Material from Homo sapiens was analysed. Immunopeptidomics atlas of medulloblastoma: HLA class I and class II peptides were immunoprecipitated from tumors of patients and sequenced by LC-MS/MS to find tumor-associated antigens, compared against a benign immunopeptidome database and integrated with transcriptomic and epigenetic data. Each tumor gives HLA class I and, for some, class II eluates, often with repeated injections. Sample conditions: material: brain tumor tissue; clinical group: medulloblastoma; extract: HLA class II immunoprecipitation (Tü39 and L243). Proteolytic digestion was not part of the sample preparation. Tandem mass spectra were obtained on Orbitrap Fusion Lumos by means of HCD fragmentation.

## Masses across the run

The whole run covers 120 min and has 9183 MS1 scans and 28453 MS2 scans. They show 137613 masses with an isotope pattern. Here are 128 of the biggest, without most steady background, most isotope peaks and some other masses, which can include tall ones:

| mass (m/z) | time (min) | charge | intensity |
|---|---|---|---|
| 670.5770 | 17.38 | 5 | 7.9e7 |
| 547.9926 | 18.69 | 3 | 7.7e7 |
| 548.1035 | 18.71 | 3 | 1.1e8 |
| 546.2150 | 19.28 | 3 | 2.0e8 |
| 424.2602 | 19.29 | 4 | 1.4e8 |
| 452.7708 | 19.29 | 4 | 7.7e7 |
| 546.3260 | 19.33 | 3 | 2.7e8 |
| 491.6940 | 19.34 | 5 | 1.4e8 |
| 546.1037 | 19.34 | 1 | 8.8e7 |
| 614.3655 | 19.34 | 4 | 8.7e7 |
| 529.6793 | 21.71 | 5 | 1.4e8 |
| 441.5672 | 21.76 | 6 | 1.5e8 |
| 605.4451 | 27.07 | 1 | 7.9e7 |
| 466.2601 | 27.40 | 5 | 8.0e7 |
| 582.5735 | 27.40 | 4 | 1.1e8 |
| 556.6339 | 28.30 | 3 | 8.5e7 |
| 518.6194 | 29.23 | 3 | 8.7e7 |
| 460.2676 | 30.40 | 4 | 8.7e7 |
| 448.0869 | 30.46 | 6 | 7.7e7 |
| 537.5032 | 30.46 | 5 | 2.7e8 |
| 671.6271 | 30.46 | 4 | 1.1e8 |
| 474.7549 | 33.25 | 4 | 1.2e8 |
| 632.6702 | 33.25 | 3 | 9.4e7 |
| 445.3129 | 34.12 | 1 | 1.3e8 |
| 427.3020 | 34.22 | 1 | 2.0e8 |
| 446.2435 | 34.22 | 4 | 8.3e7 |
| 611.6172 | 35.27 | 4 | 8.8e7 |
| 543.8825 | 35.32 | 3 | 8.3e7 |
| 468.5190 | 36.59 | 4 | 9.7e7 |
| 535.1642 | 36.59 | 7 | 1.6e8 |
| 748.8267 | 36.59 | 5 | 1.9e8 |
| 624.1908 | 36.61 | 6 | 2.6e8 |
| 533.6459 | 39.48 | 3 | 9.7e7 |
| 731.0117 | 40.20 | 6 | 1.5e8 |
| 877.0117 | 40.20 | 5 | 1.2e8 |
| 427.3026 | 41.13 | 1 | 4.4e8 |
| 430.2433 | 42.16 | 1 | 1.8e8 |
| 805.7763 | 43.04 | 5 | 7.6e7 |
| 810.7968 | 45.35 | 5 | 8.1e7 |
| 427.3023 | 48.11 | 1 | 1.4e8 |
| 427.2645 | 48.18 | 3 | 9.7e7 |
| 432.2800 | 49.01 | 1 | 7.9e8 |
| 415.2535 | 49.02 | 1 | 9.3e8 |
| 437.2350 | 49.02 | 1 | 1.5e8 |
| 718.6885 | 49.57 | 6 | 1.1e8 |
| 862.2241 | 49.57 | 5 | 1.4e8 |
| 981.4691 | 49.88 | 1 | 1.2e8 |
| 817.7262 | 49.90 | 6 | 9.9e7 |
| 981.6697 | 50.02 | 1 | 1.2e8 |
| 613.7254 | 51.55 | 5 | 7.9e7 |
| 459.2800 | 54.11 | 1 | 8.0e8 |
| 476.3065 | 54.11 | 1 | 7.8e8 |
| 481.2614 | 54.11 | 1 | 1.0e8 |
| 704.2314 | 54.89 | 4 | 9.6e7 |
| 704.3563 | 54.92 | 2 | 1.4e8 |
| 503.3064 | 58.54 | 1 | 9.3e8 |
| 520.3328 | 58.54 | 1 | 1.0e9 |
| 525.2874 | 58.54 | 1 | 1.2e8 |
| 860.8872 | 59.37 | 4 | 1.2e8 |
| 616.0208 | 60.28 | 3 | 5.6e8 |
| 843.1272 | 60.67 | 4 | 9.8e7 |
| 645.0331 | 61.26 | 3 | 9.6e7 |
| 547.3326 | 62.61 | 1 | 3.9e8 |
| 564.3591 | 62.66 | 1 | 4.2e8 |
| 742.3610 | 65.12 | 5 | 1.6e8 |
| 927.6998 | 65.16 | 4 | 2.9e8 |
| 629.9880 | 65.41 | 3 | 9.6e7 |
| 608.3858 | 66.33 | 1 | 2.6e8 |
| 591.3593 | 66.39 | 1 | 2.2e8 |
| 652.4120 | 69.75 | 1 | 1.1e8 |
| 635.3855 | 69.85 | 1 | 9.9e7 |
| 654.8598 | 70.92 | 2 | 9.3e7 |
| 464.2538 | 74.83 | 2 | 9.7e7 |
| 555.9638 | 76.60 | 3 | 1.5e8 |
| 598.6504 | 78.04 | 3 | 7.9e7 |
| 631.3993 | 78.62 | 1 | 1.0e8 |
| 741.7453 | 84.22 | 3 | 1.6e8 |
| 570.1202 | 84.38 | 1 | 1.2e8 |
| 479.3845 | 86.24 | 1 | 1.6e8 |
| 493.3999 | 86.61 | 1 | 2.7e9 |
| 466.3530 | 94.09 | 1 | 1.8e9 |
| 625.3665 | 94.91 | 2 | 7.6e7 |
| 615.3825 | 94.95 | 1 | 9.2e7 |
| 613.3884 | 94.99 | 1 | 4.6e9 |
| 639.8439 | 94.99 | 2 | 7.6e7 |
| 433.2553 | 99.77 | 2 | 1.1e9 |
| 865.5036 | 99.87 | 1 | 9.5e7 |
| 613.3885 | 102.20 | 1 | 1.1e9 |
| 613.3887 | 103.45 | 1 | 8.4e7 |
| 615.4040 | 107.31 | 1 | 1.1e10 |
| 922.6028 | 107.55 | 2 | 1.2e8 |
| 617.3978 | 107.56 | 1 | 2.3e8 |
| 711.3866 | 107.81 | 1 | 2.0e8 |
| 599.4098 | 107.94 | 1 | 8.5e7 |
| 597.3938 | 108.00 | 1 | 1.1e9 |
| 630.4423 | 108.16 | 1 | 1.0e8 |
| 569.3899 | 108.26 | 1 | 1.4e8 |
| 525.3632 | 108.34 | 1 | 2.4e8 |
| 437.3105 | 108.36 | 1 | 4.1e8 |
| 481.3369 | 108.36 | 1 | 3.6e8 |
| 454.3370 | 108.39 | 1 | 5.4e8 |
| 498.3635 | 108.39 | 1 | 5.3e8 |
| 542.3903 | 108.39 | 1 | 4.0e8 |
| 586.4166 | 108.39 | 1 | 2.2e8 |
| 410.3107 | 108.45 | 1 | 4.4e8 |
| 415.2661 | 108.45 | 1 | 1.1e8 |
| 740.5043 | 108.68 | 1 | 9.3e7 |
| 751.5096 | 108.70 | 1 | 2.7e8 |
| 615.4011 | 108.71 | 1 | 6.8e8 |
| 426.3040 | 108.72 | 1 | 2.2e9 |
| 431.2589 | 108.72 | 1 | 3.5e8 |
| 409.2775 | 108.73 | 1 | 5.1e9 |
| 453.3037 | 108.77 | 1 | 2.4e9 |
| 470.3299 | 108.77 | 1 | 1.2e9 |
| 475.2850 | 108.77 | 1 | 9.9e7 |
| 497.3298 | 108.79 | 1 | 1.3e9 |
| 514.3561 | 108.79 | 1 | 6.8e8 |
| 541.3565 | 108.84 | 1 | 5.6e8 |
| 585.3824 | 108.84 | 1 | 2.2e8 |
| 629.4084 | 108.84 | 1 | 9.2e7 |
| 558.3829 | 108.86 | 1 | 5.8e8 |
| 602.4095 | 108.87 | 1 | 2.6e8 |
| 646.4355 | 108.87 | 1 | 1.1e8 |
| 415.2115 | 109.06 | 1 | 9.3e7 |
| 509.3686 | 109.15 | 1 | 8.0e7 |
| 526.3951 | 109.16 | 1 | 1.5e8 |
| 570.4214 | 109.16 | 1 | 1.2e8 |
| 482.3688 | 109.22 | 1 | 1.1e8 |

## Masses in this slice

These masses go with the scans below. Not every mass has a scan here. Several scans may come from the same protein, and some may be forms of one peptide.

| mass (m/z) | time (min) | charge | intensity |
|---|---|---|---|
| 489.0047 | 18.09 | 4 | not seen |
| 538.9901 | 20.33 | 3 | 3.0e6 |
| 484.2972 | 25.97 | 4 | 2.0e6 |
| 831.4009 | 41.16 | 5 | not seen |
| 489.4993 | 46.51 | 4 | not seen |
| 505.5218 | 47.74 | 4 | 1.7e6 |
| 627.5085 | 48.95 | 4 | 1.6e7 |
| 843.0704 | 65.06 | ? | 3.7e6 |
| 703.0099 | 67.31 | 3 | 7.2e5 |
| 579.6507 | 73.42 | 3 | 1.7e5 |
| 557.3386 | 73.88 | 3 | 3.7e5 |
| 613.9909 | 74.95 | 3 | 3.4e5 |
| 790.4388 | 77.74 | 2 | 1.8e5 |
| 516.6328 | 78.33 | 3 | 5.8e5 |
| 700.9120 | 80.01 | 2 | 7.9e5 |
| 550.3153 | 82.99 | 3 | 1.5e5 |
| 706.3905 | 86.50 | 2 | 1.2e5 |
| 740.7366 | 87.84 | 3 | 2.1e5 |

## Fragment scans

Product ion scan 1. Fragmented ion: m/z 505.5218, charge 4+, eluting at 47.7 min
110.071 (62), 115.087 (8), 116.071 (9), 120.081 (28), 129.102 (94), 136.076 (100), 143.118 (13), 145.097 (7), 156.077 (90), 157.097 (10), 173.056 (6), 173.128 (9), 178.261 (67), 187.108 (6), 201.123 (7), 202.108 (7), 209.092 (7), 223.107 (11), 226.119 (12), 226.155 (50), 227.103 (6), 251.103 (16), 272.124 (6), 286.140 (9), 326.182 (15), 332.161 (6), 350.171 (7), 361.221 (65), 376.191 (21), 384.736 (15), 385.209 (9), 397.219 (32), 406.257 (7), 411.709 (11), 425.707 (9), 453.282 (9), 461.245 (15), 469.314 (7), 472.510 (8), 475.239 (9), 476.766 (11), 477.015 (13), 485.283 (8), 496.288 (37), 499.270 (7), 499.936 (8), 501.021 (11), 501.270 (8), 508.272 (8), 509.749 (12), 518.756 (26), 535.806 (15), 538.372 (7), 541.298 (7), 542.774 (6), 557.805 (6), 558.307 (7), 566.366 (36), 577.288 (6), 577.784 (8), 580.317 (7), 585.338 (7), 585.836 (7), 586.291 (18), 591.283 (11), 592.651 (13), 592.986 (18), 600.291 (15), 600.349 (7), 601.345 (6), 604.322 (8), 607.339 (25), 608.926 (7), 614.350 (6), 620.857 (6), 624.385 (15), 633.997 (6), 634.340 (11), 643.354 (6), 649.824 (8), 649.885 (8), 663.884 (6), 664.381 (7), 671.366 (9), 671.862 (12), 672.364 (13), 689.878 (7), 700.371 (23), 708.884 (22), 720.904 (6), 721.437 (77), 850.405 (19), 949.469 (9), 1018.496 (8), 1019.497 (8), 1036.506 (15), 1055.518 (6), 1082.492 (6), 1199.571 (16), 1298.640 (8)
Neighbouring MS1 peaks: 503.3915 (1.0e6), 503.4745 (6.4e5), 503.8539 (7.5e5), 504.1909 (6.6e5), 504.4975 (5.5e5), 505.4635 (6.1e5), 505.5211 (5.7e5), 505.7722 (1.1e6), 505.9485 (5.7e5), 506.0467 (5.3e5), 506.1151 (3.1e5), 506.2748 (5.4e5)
Identified fragments:
136.076,immonium Y
156.077,y1
721.437,y7
361.221,y7(2+)
110.071,immonium H
226.155,int. PK
496.288,y5
566.366,int. PKVAGL
397.219,y4
518.756,b9(2+)
850.405,b7
592.986,y16(3+) iso1
1199.571,b10
251.103,int. SY
600.291,b10(2+)
326.182,y3
1036.506,b9
535.806,y10(2+)
624.385,y6
592.651,y16(3+)
477.015,y17(4+) iso1
226.119,b2-18
509.749,b9-18(2+)
591.283,b10-18(2+)
223.107,int. SY-28
476.766,y17(4+)
501.021,precursor-18(4+)
475.239,b8(2+)
949.469,b8
453.282,int. PKVAG
425.707,b7(2+)
649.824,b11(2+)
1018.496,b9-18
1019.497,b9-18 iso1
1298.640,b11
501.270,precursor-17(4+)
585.836,y11(2+) iso1
350.171,int. VSY
585.338,y11(2+)
620.857,y12(2+)
187.108,int. VS
332.161,int. VSY-18
227.103,b2-17
Leading candidate: DKDRTYAVSYVPKVAGLH
Certainty: near certain
Protein: Filamin-C (FLNC, Q14315)

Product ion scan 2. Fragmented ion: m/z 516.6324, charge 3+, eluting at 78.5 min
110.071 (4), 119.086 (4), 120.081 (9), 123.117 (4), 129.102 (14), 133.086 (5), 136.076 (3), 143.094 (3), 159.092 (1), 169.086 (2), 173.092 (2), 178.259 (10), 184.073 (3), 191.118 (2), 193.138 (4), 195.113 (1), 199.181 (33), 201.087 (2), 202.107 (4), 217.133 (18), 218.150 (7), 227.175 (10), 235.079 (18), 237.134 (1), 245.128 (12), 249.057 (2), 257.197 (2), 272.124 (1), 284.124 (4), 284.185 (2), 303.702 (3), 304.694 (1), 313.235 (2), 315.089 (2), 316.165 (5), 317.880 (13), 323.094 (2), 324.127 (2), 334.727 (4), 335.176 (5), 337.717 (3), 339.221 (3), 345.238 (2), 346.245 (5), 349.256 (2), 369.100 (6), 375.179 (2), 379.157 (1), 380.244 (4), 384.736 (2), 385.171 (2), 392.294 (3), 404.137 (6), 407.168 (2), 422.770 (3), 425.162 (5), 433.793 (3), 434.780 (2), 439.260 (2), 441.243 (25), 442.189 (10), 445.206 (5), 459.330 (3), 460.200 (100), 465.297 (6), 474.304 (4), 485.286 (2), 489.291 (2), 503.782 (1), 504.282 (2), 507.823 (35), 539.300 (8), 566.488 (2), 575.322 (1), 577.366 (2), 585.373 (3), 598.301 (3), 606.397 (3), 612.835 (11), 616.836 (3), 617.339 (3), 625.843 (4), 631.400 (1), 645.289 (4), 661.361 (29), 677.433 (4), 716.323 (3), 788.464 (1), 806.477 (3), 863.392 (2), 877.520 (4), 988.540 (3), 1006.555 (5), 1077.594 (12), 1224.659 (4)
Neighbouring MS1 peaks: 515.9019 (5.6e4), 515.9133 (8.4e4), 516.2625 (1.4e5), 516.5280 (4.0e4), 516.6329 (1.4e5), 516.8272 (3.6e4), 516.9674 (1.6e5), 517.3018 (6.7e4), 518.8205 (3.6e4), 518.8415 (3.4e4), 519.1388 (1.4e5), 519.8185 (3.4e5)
Identified fragments:
199.181,a2
661.361,y12(2+)
441.243,y12(3+)
1077.594,y10
612.835,y11(2+)
227.175,b2
120.081,immonium F
539.300,y10(2+)
218.150,y2
316.165,int. PFA
1006.555,y9
445.206,int. PFAE
346.245,y3
877.520,y8
677.433,y6
1224.659,y11
645.289,int. PFAEAE
459.330,y4
988.540,y9-18
606.397,y5
806.477,y7
339.221,y6(2+)
303.702,y5(2+)
439.260,y8(2+)
272.124,int. AEA
788.464,y7-18
503.782,y9(2+)
Leading candidate: LLPFAEAEAFLKKA
Certainty: near certain
Protein: MAP7 domain-containing protein 1 (MAP7D1, Q3KQU3)

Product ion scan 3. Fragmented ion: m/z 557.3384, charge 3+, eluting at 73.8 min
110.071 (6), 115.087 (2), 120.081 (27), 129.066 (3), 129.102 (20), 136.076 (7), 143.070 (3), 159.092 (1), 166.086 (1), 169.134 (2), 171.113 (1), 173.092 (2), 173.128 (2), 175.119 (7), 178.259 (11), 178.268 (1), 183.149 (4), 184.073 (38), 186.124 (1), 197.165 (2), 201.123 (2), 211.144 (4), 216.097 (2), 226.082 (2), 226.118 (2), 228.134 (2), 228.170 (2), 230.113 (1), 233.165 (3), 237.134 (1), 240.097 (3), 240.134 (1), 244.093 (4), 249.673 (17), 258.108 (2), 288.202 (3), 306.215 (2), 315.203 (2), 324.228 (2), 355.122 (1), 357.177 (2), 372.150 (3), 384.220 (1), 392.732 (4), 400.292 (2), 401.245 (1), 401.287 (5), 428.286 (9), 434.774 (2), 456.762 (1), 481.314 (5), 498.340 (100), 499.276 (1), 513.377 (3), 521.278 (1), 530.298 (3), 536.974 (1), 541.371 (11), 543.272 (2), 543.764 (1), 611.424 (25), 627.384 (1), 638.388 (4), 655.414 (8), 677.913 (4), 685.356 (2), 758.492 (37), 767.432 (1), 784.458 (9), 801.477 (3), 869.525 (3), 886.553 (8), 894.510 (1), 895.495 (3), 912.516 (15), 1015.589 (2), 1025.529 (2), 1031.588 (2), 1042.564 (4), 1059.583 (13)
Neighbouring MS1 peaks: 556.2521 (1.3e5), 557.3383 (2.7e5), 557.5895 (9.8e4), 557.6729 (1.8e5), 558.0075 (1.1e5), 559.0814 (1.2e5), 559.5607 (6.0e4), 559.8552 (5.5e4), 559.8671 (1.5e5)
Identified fragments:
498.340,y4
758.492,y6
120.081,immonium F
611.424,y5
249.673,y4(2+)
912.516,b8
1059.583,b9
541.371,b5
784.458,b7
428.286,b4
655.414,b6
886.553,y7
175.119,y1
401.287,y3
481.314,y4-17
211.144,b2-17
1042.564,b9-17
244.093,int. NE
392.732,b7(2+)
638.388,b6-17
240.097,int. EQ-18
869.525,y7-17
895.495,b8-17
530.298,b9(2+)
513.377,a5
288.202,y2
372.150,int. NEQ
201.123,int. SL
173.128,int. SL-28
258.108,int. EQ
400.292,a4
357.177,int. LNE
226.082,int. NE-18
1031.588,a9
228.170,b2
306.215,y5(2+)
315.203,b3
1015.589,y8
228.134,int. LN
324.228,int. LPL
216.097,int. NE-28
767.432,b7-17
384.220,b7-17(2+)
230.113,int. EQ-28
456.762,b8(2+)
894.510,b8-18
Leading candidate: KVSLLNEQFLPLIR
Certainty: near certain
Protein: HEAT repeat-containing protein 1 (HEATR1, Q9H583)

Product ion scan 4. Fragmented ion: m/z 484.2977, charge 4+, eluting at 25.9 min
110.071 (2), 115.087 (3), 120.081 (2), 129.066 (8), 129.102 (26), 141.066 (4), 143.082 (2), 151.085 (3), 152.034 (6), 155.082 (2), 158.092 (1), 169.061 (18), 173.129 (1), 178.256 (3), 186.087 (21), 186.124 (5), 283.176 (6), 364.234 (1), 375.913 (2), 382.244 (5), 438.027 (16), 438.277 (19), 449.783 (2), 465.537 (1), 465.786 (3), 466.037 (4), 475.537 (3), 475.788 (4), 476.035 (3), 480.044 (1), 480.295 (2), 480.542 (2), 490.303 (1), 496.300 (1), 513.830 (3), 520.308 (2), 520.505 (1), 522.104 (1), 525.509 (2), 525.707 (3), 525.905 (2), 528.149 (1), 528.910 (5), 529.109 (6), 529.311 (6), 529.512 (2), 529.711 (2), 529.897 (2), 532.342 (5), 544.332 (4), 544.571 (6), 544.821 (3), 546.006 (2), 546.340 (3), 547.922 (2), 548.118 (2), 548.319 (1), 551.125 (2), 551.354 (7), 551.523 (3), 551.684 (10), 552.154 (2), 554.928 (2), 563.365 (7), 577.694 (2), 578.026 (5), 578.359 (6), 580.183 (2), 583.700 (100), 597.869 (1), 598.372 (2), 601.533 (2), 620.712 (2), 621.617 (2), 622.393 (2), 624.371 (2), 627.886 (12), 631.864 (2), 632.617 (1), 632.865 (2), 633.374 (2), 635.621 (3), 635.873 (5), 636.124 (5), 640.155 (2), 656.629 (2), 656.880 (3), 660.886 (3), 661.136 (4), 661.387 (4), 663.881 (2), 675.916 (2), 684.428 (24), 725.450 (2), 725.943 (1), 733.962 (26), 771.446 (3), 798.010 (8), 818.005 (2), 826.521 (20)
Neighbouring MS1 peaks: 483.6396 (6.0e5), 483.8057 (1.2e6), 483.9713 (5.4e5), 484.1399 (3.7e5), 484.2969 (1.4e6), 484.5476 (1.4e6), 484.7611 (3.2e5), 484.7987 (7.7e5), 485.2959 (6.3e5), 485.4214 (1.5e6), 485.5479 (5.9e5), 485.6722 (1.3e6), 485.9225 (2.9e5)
Identified fragments:
583.700,y16(3+)
733.962,y13(2+)
684.428,y12(2+)
186.087,b2
826.521,y15(2+)
438.277,y16(4+) iso1
169.061,b2-17
438.027,y16(4+)
627.886,y11(2+)
551.684,y15(3+) iso1
798.010,y14(2+)
551.354,y15(3+)
563.365,y10(2+)
283.176,int. PGK
382.244,int. PGKV
532.342,y14(3+)
186.124,int. GK
513.830,y9(2+)
725.450,y13-17(2+)
155.082,int. PG
375.913,y10(3+)
480.542,precursor-17(4+) iso2
818.005,y15-17(2+)
449.783,y8(2+)
624.371,int. PGKVIE
480.295,precursor-17(4+) iso1
675.916,y12-17(2+)
480.044,precursor-17(4+)
158.092,a2
Leading candidate: GQPGKVIEVKAKRRTGPL
Certainty: near certain
Protein: Ester hydrolase C11orf54 (C11orf54, Q9H0W9)

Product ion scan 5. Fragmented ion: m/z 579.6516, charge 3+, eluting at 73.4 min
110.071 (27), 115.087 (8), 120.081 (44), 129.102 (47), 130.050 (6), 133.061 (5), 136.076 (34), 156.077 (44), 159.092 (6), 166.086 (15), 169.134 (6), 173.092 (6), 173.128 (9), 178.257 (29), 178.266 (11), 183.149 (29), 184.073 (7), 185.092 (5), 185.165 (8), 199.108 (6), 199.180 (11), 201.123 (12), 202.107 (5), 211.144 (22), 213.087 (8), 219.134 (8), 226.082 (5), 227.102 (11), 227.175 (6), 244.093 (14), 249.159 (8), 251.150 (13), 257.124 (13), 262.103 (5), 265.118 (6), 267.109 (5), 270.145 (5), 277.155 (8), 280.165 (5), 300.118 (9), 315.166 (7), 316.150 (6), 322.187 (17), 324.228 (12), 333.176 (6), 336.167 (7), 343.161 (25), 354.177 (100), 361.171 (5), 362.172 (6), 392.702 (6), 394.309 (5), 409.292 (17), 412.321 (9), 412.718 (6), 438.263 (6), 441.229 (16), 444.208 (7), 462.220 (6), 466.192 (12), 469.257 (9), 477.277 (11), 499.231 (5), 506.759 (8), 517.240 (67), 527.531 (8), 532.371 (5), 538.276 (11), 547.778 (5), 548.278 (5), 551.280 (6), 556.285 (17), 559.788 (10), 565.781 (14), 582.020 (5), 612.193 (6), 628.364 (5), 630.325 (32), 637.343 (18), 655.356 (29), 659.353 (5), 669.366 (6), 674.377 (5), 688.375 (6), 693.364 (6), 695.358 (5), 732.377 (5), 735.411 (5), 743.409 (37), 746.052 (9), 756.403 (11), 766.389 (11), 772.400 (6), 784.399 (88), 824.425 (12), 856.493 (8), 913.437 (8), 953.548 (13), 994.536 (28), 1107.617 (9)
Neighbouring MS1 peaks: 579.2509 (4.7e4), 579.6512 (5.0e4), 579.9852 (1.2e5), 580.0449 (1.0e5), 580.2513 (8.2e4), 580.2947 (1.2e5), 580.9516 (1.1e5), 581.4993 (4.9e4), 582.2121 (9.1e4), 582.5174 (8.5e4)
Identified fragments:
354.177,y3
784.399,b7
517.240,y4
156.077,y1
120.081,immonium F
743.409,y6
136.076,immonium Y
630.325,y5
655.356,b6
183.149,int. PL-28
994.536,b9
110.071,immonium H
211.144,int. PL
637.343,b6-18
556.285,b5
322.187,b3
441.229,b8(2+)
251.150,b2
257.124,y2
953.548,y8
324.228,int. PLL
477.277,y8(2+)
227.102,int. EP
538.276,b5-18
199.180,int. LL-28
756.403,a7
766.389,b7-18
469.257,b4
1107.617,b10
249.159,int. IY-28
856.493,y7
277.155,int. IY
336.167,y3-18
199.108,int. PT
316.150,int. SVE
227.175,int. LL
362.172,int. YPT
392.702,b7(2+)
499.231,y4-18
Leading candidate: LHAFSVEPLLIYPTH
Certainty: near certain
Protein: Procollagen galactosyltransferase 1 (COLGALT1, Q8NBJ5)

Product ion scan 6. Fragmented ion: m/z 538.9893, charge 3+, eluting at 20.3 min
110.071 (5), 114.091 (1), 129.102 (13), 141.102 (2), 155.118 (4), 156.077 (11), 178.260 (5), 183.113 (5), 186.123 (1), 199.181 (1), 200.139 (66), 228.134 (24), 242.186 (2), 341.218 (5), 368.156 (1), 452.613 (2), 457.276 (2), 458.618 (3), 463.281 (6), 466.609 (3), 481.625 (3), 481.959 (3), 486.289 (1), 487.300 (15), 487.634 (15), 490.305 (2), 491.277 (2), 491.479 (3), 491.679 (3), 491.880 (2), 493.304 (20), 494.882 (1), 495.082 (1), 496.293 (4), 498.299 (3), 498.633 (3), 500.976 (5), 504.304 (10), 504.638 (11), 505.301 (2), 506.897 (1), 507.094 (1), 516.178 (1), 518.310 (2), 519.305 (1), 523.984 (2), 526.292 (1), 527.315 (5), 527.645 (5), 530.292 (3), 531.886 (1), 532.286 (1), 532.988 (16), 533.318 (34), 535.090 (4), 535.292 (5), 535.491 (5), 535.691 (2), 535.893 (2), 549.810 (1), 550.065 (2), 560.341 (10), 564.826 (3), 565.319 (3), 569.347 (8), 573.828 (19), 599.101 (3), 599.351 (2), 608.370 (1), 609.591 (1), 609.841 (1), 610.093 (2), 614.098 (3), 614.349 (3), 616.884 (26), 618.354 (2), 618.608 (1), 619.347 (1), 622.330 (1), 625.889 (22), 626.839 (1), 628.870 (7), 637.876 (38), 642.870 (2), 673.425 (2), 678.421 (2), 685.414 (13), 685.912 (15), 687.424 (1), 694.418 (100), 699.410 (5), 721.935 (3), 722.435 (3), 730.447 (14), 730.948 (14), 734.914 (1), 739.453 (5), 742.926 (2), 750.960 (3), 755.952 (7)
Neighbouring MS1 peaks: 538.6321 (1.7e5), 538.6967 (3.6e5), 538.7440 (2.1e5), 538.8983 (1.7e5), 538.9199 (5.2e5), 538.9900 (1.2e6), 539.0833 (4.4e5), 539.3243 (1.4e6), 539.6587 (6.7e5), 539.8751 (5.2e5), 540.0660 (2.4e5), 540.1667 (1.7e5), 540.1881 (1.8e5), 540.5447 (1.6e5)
Identified fragments:
694.418,y12(2+)
200.139,a2
637.876,y11(2+)
533.318,precursor-17(3+)
228.134,b2
573.828,y10(2+)
532.988,precursor-18(3+)
685.912,y12-18(2+) iso1
730.948,b13(2+) iso1
730.447,b13(2+)
685.414,y12-18(2+)
156.077,y1
628.870,y11-18(2+)
463.281,y12(3+)
500.976,y13(3+)
110.071,immonium H
341.218,b3
750.960,y13(2+)
722.435,b13-17(2+) iso1
721.935,b13-17(2+)
564.826,y10-18(2+)
565.319,y10-17(2+)
242.186,int. IK
368.156,y3
Leading candidate: NIIKAAPRKRVPDH
Certainty: very likely
Protein: T-complex protein 1 subunit beta (CCT2, P78371)

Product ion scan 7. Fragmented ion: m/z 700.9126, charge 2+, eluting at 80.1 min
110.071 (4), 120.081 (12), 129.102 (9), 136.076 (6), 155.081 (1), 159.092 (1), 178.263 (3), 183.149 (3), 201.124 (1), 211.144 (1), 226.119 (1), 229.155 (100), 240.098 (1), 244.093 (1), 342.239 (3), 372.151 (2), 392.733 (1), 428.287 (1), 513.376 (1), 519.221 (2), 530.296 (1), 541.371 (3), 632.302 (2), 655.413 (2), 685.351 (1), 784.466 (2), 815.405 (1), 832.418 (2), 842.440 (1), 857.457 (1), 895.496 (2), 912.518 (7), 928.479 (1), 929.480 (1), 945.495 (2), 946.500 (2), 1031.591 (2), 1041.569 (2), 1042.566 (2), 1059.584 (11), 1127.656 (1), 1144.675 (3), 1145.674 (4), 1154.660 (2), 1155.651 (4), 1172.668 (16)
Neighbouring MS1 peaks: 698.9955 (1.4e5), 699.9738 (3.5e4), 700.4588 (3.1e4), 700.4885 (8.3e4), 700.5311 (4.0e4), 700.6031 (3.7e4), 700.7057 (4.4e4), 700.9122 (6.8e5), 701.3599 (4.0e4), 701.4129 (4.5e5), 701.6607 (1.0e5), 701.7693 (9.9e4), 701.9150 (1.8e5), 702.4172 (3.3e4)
Relative to scan 3, the neutral mass is about 269.18 Da lighter. The peaks in common include scan 3's b4, b5, b6, b7(2+), b8, b9 and b9(2+). Shifted by that mass: that scan's y4 to 229.155 (y2 here), y5 to 342.239 (y3 here).
Identified fragments:
229.155,y2
1172.668,b10
120.081,immonium F
1059.584,b9
912.518,b8
1155.651,b10-17
1145.674,a10 iso1
1144.675,a10
342.239,y3
541.371,b5
1042.566,b9-17
1031.591,a9
1154.660,b10-18
372.151,int. NEQ
895.496,b8-17
1041.569,b9-18
655.413,b6
519.221,int. NEQF
428.287,b4
201.124,int. SL
513.376,a5
244.093,int. NE
211.144,b2-17
530.296,b9(2+)
842.440,y7-18
392.733,b7(2+)
Leading candidate: KVSLLNEQFLPL
Certainty: near certain
Protein: HEAT repeat-containing protein 1 (HEATR1, Q9H583)

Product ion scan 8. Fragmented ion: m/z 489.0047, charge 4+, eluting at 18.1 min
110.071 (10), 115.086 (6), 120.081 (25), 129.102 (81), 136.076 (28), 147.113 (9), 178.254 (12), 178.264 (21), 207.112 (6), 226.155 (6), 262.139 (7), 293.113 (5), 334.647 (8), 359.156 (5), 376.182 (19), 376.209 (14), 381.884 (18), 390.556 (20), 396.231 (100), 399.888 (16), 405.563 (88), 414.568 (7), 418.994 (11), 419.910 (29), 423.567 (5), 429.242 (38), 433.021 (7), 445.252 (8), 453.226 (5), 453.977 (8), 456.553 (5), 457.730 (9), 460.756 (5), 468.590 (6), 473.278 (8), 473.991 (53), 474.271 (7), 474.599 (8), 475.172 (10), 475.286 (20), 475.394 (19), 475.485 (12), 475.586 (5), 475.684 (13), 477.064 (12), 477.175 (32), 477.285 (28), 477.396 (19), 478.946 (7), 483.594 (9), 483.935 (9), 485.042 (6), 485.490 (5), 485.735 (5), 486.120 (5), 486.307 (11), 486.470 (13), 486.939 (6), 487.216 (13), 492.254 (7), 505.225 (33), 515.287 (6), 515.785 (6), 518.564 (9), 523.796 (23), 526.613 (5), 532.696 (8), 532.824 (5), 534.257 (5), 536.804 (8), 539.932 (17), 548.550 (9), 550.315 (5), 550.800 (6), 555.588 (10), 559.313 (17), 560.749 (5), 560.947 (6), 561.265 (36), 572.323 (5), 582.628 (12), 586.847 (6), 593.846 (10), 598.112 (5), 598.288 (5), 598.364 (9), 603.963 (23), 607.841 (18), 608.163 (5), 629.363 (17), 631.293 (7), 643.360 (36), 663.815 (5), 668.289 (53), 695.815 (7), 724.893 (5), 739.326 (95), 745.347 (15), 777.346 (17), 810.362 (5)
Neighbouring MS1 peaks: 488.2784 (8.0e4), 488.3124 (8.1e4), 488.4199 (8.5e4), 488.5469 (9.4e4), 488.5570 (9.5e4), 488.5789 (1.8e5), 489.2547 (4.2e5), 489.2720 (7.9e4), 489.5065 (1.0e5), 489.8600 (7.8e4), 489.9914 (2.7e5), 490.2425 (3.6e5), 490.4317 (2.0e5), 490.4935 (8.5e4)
Identified fragments:
739.326,y6
405.563,b10(3+)
129.102,y1-18
668.289,y5
429.242,b11(3+)
643.360,b11(2+)
505.225,y4
136.076,immonium Y
120.081,immonium F
523.796,b8(2+)
376.182,y3
607.841,b10(2+)
381.884,b9(3+)
487.216,y4-18
147.113,y1
483.594,b12(3+)
334.647,y5(2+)
262.139,y2
515.785,b8-17(2+) iso1
515.287,b8-17(2+)
359.156,y3-17
724.893,b12(2+)
572.323,b9(2+)
810.362,y7
526.613,b13(3+)
Leading candidate: FERSKRKNPAAYENDK
Certainty: near certain
Protein: Cytochrome b-c1 complex subunit 8 (UQCRQ, O14949)

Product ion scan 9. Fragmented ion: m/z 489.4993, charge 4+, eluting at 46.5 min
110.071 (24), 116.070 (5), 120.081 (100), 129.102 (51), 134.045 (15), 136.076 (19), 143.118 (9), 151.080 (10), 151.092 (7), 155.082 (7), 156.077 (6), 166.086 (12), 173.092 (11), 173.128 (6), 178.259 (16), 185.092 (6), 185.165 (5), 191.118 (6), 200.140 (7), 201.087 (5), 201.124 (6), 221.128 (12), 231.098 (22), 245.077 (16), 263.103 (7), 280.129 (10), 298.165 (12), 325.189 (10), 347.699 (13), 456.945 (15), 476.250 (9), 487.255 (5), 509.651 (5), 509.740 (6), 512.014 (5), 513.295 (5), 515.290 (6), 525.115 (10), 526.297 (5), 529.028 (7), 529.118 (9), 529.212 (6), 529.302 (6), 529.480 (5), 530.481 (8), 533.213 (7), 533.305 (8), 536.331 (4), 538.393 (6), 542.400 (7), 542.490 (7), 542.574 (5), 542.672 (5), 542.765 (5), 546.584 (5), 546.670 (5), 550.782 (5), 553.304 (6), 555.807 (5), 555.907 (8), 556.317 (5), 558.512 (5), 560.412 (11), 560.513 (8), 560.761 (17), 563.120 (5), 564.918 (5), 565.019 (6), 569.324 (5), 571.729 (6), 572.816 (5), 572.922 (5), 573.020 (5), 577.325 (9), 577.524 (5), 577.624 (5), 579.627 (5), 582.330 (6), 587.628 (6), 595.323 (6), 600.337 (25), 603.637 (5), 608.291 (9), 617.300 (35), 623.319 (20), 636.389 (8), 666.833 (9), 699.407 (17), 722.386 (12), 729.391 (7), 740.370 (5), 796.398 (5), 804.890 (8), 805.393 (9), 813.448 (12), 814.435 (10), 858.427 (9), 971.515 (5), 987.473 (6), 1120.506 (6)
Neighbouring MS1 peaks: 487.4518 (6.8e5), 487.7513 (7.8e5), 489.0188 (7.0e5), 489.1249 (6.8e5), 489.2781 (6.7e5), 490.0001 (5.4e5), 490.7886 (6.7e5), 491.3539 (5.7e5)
Identified fragments:
120.081,immonium F
617.300,y10(2+)
623.319,b5
560.761,y9(2+)
245.077,y2-18
134.045,y1
722.386,b6
805.393,y13(2+) iso1
666.833,y11(2+)
608.291,y10-18(2+)
476.250,b4
804.890,y13(2+)
595.323,a5
191.118,a2
1120.506,y9
579.627,y14(3+)
740.370,y12(2+)
Leading candidate: FAKEFVISDRKELEED
Certainty: very likely
Protein: Coactosin-like protein (COTL1, Q14019)

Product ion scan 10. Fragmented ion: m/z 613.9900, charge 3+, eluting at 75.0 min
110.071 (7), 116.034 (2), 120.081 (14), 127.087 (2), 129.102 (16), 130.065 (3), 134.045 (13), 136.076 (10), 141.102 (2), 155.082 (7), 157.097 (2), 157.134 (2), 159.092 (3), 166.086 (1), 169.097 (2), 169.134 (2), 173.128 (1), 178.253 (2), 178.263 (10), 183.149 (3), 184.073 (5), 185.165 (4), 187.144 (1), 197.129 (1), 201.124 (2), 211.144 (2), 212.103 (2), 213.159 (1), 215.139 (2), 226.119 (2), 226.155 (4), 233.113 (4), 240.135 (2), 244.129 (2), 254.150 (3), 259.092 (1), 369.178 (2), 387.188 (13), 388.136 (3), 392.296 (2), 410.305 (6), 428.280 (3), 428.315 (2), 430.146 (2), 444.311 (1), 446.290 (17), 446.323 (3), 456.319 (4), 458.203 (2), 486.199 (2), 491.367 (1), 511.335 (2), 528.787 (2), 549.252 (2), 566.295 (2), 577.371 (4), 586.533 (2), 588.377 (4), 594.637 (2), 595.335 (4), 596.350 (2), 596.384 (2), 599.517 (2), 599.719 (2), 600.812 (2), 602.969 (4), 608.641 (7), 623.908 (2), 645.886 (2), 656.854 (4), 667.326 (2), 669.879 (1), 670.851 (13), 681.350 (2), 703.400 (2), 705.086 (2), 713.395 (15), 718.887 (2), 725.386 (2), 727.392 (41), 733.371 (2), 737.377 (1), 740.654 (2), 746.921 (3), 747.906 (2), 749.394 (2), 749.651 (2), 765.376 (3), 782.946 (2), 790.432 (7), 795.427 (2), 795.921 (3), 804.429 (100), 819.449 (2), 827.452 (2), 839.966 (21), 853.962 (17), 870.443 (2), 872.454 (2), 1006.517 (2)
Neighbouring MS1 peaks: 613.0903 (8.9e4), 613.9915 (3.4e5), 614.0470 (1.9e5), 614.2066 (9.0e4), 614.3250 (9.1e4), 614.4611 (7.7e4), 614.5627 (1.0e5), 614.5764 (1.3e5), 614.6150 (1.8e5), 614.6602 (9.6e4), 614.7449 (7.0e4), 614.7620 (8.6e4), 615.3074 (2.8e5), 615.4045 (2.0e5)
Identified fragments:
804.429,b15(2+)
727.392,b13(2+)
853.962,b16(2+)
129.102,int. GV-28
134.045,y1
670.851,b12(2+)
387.188,y4
155.082,int. PG
233.113,y2
254.150,int. PGV
183.149,int. LP-28
795.921,b15-17(2+)
819.449,y15(2+)
157.097,int. GV
369.178,y4-18
645.886,y12-18(2+)
116.034,y1-18
549.252,b10-17(2+)
211.144,int. LP
795.427,b15-18(2+)
127.087,int. PG-28
Leading candidate: DSDDVRQAARLLLPGVD
Certainty: very likely
Protein: Ankyrin repeat- and BTB/POZ domain-containing protein 3 (ABTB3, A6QL63)

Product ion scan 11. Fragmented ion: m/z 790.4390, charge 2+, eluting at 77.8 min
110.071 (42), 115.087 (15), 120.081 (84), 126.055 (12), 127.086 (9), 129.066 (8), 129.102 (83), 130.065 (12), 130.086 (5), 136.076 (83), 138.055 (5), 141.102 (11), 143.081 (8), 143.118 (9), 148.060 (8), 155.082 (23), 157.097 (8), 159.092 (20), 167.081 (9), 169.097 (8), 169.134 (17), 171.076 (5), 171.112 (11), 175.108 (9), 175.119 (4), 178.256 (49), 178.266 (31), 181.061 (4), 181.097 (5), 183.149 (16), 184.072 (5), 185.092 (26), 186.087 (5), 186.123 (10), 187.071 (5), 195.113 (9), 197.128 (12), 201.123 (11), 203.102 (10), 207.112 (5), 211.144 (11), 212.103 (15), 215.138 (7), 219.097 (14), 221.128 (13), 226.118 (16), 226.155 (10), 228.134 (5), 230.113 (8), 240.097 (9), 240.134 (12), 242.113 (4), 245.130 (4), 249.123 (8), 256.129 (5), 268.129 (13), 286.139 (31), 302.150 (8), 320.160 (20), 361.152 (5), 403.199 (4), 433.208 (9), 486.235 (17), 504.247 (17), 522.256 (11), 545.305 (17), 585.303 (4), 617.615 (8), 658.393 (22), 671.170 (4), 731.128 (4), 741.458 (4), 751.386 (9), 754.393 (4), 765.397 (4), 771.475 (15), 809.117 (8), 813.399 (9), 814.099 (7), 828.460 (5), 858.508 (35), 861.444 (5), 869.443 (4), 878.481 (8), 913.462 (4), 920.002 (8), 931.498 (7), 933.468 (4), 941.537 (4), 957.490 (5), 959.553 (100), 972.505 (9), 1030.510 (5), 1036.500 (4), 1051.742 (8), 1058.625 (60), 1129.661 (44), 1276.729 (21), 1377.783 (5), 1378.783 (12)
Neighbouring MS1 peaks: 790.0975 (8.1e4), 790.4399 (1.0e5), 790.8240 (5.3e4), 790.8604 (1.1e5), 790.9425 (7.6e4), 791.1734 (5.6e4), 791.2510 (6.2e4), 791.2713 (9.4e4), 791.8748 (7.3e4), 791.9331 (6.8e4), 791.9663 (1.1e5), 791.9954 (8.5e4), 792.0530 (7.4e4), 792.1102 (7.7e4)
Identified fragments:
959.553,y9
120.081,immonium F
1058.625,y10
1129.661,y11
858.508,y8
286.139,b3-18
185.092,b2-18
658.393,y6
1276.729,y12
320.160,int. TFA
504.247,b5-18
545.305,y5
771.475,y7
219.097,y2
522.256,b5
203.102,b2
175.108,a2
433.208,b4-18
302.150,int. TFA-18
148.060,y1
1377.783,y13
941.537,y9-18
Leading candidate: TTTFAVTSILRVAAE
Certainty: near certain
Protein: Immunoglobulin heavy constant alpha 1 (IGHA1, P01876)

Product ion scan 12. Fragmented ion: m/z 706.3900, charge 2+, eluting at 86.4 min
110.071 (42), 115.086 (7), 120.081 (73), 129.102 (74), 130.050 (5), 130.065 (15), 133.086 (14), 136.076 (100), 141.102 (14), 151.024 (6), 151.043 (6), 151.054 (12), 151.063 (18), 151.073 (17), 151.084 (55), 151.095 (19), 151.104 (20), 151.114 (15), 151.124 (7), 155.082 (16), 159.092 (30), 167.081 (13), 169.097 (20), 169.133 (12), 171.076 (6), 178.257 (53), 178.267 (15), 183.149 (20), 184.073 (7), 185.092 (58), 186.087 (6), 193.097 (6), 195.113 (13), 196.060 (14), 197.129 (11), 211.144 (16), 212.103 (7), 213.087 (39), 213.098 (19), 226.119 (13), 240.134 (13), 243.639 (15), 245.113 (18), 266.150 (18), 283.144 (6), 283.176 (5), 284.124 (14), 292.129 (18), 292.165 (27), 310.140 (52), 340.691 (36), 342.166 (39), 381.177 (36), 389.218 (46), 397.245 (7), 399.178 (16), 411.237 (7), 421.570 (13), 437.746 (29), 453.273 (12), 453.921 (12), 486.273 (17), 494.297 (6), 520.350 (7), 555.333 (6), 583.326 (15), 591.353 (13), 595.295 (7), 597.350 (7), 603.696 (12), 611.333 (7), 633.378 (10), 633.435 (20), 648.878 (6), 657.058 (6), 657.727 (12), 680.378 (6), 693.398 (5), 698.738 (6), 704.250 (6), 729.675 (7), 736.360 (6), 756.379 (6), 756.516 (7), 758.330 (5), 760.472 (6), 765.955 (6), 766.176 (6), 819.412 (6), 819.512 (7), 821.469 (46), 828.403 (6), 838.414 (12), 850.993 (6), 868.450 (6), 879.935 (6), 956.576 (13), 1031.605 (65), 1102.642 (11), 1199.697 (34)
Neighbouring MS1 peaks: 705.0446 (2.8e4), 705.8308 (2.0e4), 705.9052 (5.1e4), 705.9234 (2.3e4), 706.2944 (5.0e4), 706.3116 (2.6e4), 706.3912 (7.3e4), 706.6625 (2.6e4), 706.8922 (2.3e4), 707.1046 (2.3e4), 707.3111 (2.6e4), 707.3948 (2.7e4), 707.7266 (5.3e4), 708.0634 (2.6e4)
Identified fragments:
1031.605,y9
185.092,a2
310.140,b3
821.469,y7
110.071,immonium H
213.087,b2
381.177,b4
159.092,immonium W
633.435,int. PLPLVI
213.098,y2
266.150,int. PPA
292.129,b3-18
399.178,y3
1102.642,y10
520.350,int. PLPLV
611.333,y5
411.237,y7(2+)
648.878,y12(2+)
Leading candidate: DPPAPLPLVIWHG
Certainty: near certain
Protein: Palmitoyl-protein thioesterase 1 (PPT1, P50897)

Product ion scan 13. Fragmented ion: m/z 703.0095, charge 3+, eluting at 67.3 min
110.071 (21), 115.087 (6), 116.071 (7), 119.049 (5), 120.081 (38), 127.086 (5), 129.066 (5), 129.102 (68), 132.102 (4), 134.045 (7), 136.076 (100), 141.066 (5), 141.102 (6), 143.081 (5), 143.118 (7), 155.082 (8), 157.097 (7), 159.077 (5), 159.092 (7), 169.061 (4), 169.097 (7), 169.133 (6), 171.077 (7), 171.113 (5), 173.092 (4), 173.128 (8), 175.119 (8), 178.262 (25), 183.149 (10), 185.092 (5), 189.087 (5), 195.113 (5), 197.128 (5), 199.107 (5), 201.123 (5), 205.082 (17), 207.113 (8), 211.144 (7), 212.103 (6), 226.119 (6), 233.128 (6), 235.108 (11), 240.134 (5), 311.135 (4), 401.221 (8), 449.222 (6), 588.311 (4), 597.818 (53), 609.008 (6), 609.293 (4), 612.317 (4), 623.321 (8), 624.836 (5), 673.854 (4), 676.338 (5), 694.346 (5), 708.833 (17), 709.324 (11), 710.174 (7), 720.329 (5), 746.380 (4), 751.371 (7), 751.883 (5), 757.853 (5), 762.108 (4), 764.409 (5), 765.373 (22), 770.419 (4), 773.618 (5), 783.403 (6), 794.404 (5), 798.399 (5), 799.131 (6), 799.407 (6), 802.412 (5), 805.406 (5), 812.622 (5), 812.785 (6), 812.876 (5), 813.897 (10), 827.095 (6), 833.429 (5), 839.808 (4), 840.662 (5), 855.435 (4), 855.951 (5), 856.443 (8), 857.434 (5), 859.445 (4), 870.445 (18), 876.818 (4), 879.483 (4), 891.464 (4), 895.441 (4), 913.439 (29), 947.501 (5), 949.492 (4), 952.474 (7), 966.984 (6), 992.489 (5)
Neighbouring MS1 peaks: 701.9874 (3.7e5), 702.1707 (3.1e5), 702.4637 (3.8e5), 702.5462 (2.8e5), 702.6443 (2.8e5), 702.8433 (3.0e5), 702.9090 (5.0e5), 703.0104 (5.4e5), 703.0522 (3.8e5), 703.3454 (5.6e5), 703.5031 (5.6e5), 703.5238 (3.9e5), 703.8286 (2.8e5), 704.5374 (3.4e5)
Identified fragments:
136.076,immonium Y
120.081,immonium F
765.373,b13(2+)
110.071,immonium H
870.445,b15(2+)
205.082,y2
708.833,b12(2+)
813.897,b14(2+)
134.045,y1
833.429,b7
720.329,b6
694.346,y12(2+)
Leading candidate: NEKGQYISPFHDIPIYAD
Certainty: very likely
Protein: Inorganic pyrophosphatase (PPA1, Q15181)

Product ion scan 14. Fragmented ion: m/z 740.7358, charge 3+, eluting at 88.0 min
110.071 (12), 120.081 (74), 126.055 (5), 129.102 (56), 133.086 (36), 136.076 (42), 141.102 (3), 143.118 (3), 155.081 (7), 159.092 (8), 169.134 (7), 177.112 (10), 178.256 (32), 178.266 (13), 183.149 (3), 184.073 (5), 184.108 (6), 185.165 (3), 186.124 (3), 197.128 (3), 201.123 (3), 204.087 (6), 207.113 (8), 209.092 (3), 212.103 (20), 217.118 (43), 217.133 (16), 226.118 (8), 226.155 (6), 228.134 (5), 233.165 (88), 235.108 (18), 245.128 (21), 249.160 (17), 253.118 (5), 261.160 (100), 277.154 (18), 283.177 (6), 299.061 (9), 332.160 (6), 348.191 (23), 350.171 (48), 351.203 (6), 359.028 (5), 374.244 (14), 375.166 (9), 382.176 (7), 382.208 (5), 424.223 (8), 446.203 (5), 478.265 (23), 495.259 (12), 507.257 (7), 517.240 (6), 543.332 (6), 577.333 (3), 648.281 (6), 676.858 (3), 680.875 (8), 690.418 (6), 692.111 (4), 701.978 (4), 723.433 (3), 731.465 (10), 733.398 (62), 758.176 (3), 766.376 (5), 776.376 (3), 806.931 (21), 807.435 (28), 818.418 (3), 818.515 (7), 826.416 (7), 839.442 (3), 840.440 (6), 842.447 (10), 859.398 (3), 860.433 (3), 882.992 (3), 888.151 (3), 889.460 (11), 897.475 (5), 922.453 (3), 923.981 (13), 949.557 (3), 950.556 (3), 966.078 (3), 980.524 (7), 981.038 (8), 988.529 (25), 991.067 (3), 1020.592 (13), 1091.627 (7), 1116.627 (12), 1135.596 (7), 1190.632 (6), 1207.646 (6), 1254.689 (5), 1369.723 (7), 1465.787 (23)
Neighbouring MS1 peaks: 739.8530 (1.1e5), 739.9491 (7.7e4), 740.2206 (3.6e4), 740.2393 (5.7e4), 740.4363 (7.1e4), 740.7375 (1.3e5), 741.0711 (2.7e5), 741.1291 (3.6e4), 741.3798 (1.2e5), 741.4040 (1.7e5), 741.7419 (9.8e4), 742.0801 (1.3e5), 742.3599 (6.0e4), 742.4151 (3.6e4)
Identified fragments:
261.160,b2
233.165,a2
120.081,immonium F
733.398,y13(2+)
350.171,y3
136.076,immonium Y
807.435,y14(2+) iso1
1465.787,y13
478.265,y4
348.191,int. IYA
806.931,y14(2+)
245.128,int. FP
212.103,int. PN
277.154,int. IY
235.108,y2-18
249.160,int. IY-28
217.133,int. FP-28
374.244,b3
1020.592,y9
923.981,y16(2+)
495.259,int. FIYA
842.447,y15(2+)
375.166,int. PNY
424.223,int. FIY
1091.627,y10
980.524,y17(2+)
382.176,int. YAF
818.515,y7
226.155,int. KP
517.240,int. PNYAA
690.418,y6
648.281,int. PNYAAM
184.108,int. PN-28
332.160,y3-18
1254.689,y11
253.118,y2
446.203,int. PNYA
577.333,y5
950.556,y8 iso1
949.557,y8
Leading candidate: IFIYAFPNYAAMKLVKPFS
Certainty: near certain
Protein: Dysferlin (DYSF, O75923)

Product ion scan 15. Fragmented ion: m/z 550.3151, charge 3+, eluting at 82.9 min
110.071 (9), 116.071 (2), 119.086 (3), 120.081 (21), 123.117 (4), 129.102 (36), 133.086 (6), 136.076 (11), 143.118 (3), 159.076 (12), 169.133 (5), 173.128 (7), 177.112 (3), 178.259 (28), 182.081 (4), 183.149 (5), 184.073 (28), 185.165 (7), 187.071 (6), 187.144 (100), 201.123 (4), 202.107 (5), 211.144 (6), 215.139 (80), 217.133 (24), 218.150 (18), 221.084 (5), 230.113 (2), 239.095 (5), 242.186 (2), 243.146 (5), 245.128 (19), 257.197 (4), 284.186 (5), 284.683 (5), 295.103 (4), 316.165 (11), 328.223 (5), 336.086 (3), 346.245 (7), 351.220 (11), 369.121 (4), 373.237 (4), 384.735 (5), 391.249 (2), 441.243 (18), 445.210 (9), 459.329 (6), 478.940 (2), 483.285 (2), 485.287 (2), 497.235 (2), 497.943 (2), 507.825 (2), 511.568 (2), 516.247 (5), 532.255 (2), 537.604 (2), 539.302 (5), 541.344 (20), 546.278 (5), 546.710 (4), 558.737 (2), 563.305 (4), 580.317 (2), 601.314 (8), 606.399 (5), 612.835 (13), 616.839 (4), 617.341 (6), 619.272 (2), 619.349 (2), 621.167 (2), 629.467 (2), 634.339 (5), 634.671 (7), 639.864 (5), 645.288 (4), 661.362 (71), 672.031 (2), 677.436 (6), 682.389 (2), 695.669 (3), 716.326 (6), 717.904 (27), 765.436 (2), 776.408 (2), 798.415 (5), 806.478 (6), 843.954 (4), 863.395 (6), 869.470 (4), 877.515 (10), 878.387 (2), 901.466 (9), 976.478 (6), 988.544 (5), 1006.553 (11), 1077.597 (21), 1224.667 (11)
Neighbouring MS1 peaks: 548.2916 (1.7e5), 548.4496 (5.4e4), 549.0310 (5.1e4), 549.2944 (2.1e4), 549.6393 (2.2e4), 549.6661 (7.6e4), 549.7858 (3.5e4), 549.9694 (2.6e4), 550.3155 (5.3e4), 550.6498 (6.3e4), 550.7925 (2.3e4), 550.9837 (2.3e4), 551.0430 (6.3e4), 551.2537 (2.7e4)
Against scan 2, this peptide measures about 101.05 Da heavier. Shared peaks include that scan's y8, y9, y10, y10(2+), y11, y11(2+), y12(2+) and y12(3+). Moved by the same mass: scan 2's b2 to 328.223 (b3 here).
Identified fragments:
187.144,a2
215.139,b2
661.362,y12(2+)
717.904,y13(2+)
217.133,int. PF-28
120.081,immonium F
1077.597,y10
245.128,int. PF
441.243,y12(3+)
218.150,y2
612.835,y11(2+)
1006.553,y9
316.165,int. PFA
1224.667,y11
877.515,y8
445.210,int. PFAE
346.245,y3
806.478,y7
459.329,y4
677.436,y6
211.144,int. LP
183.149,int. LP-28
606.399,y5
988.544,y9-18
328.223,b3
516.247,int. PFAEA
539.302,y10(2+)
257.197,int. KK
645.288,int. PFAEAE
201.123,y2-17
478.940,y13(3+)
242.186,int. LK
765.436,y14-18(2+)
Leading candidate: TLLPFAEAEAFLKKA
Certainty: near certain
Protein: MAP7 domain-containing protein 1 (MAP7D1, Q3KQU3)

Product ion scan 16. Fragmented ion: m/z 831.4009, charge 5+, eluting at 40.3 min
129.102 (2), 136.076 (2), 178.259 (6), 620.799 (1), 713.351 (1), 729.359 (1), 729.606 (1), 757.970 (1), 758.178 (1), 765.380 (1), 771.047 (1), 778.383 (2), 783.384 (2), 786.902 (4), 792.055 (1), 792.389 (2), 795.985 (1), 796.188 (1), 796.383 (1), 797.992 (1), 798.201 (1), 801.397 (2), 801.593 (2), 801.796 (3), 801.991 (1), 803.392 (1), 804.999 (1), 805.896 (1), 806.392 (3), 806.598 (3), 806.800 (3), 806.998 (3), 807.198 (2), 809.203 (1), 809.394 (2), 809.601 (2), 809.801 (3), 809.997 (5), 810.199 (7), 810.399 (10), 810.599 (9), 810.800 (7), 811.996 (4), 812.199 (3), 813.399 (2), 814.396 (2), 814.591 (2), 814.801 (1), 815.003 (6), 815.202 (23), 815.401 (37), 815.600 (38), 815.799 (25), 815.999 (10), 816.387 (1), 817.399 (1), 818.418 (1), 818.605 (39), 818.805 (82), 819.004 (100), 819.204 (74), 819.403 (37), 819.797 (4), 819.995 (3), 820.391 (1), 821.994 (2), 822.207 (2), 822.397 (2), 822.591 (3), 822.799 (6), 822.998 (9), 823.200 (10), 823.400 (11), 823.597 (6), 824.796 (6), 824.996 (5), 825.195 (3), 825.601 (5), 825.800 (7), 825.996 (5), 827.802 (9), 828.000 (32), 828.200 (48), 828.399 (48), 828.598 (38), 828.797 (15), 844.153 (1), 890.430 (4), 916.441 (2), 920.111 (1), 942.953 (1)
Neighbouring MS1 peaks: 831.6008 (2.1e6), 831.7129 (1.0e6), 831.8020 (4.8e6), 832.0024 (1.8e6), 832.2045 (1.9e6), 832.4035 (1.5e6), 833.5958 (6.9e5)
Identified fragments: no assignments
Leading candidate: no reliable match

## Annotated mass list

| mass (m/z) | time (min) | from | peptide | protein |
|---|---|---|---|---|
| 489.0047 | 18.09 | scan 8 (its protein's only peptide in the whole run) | FERSKRKNPAAYENDK | UQCRQ (rests on one peptide) |
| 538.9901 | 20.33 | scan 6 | NIIKAAPRKRVPDH | CCT2 |
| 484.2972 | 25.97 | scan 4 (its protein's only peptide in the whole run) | GQPGKVIEVKAKRRTGPL | C11orf54 (rests on one peptide) |
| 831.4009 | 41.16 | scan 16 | unassigned | - |
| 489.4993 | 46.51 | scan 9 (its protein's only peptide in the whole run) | FAKEFVISDRKELEED | COTL1 (rests on one peptide) |
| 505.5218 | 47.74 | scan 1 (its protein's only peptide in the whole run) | DKDRTYAVSYVPKVAGLH | FLNC (rests on one peptide) |
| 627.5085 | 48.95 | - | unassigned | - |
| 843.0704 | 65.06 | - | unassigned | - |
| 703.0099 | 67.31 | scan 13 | NEKGQYISPFHDIPIYAD | PPA1 |
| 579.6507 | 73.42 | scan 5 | LHAFSVEPLLIYPTH | COLGALT1 |
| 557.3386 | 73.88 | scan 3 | KVSLLNEQFLPLIR | HEATR1 |
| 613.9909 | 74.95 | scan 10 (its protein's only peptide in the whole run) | DSDDVRQAARLLLPGVD | ABTB3 (rests on one peptide) |
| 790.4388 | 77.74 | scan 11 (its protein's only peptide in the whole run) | TTTFAVTSILRVAAE | IGHA1 (rests on one peptide) |
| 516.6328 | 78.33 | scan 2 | LLPFAEAEAFLKKA | MAP7D1 |
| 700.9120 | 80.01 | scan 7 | KVSLLNEQFLPL | HEATR1 |
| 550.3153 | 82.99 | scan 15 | TLLPFAEAEAFLKKA | MAP7D1 |
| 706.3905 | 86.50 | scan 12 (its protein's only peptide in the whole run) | DPPAPLPLVIWHG | PPT1 (rests on one peptide) |
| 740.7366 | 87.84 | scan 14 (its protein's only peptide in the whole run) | IFIYAFPNYAAMKLVKPFS | DYSF (rests on one peptide) |

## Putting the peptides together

- Scans 2 and 15: 2 peptides of MAP7 domain-containing protein 1 (MAP7D1, Q3KQU3). These scans cover residues 816-830 of its 841 residues.
- Scans 3 and 7: 2 peptides of HEAT repeat-containing protein 1 (HEATR1, Q9H583). These scans cover residues 417-430 of its 2144 residues.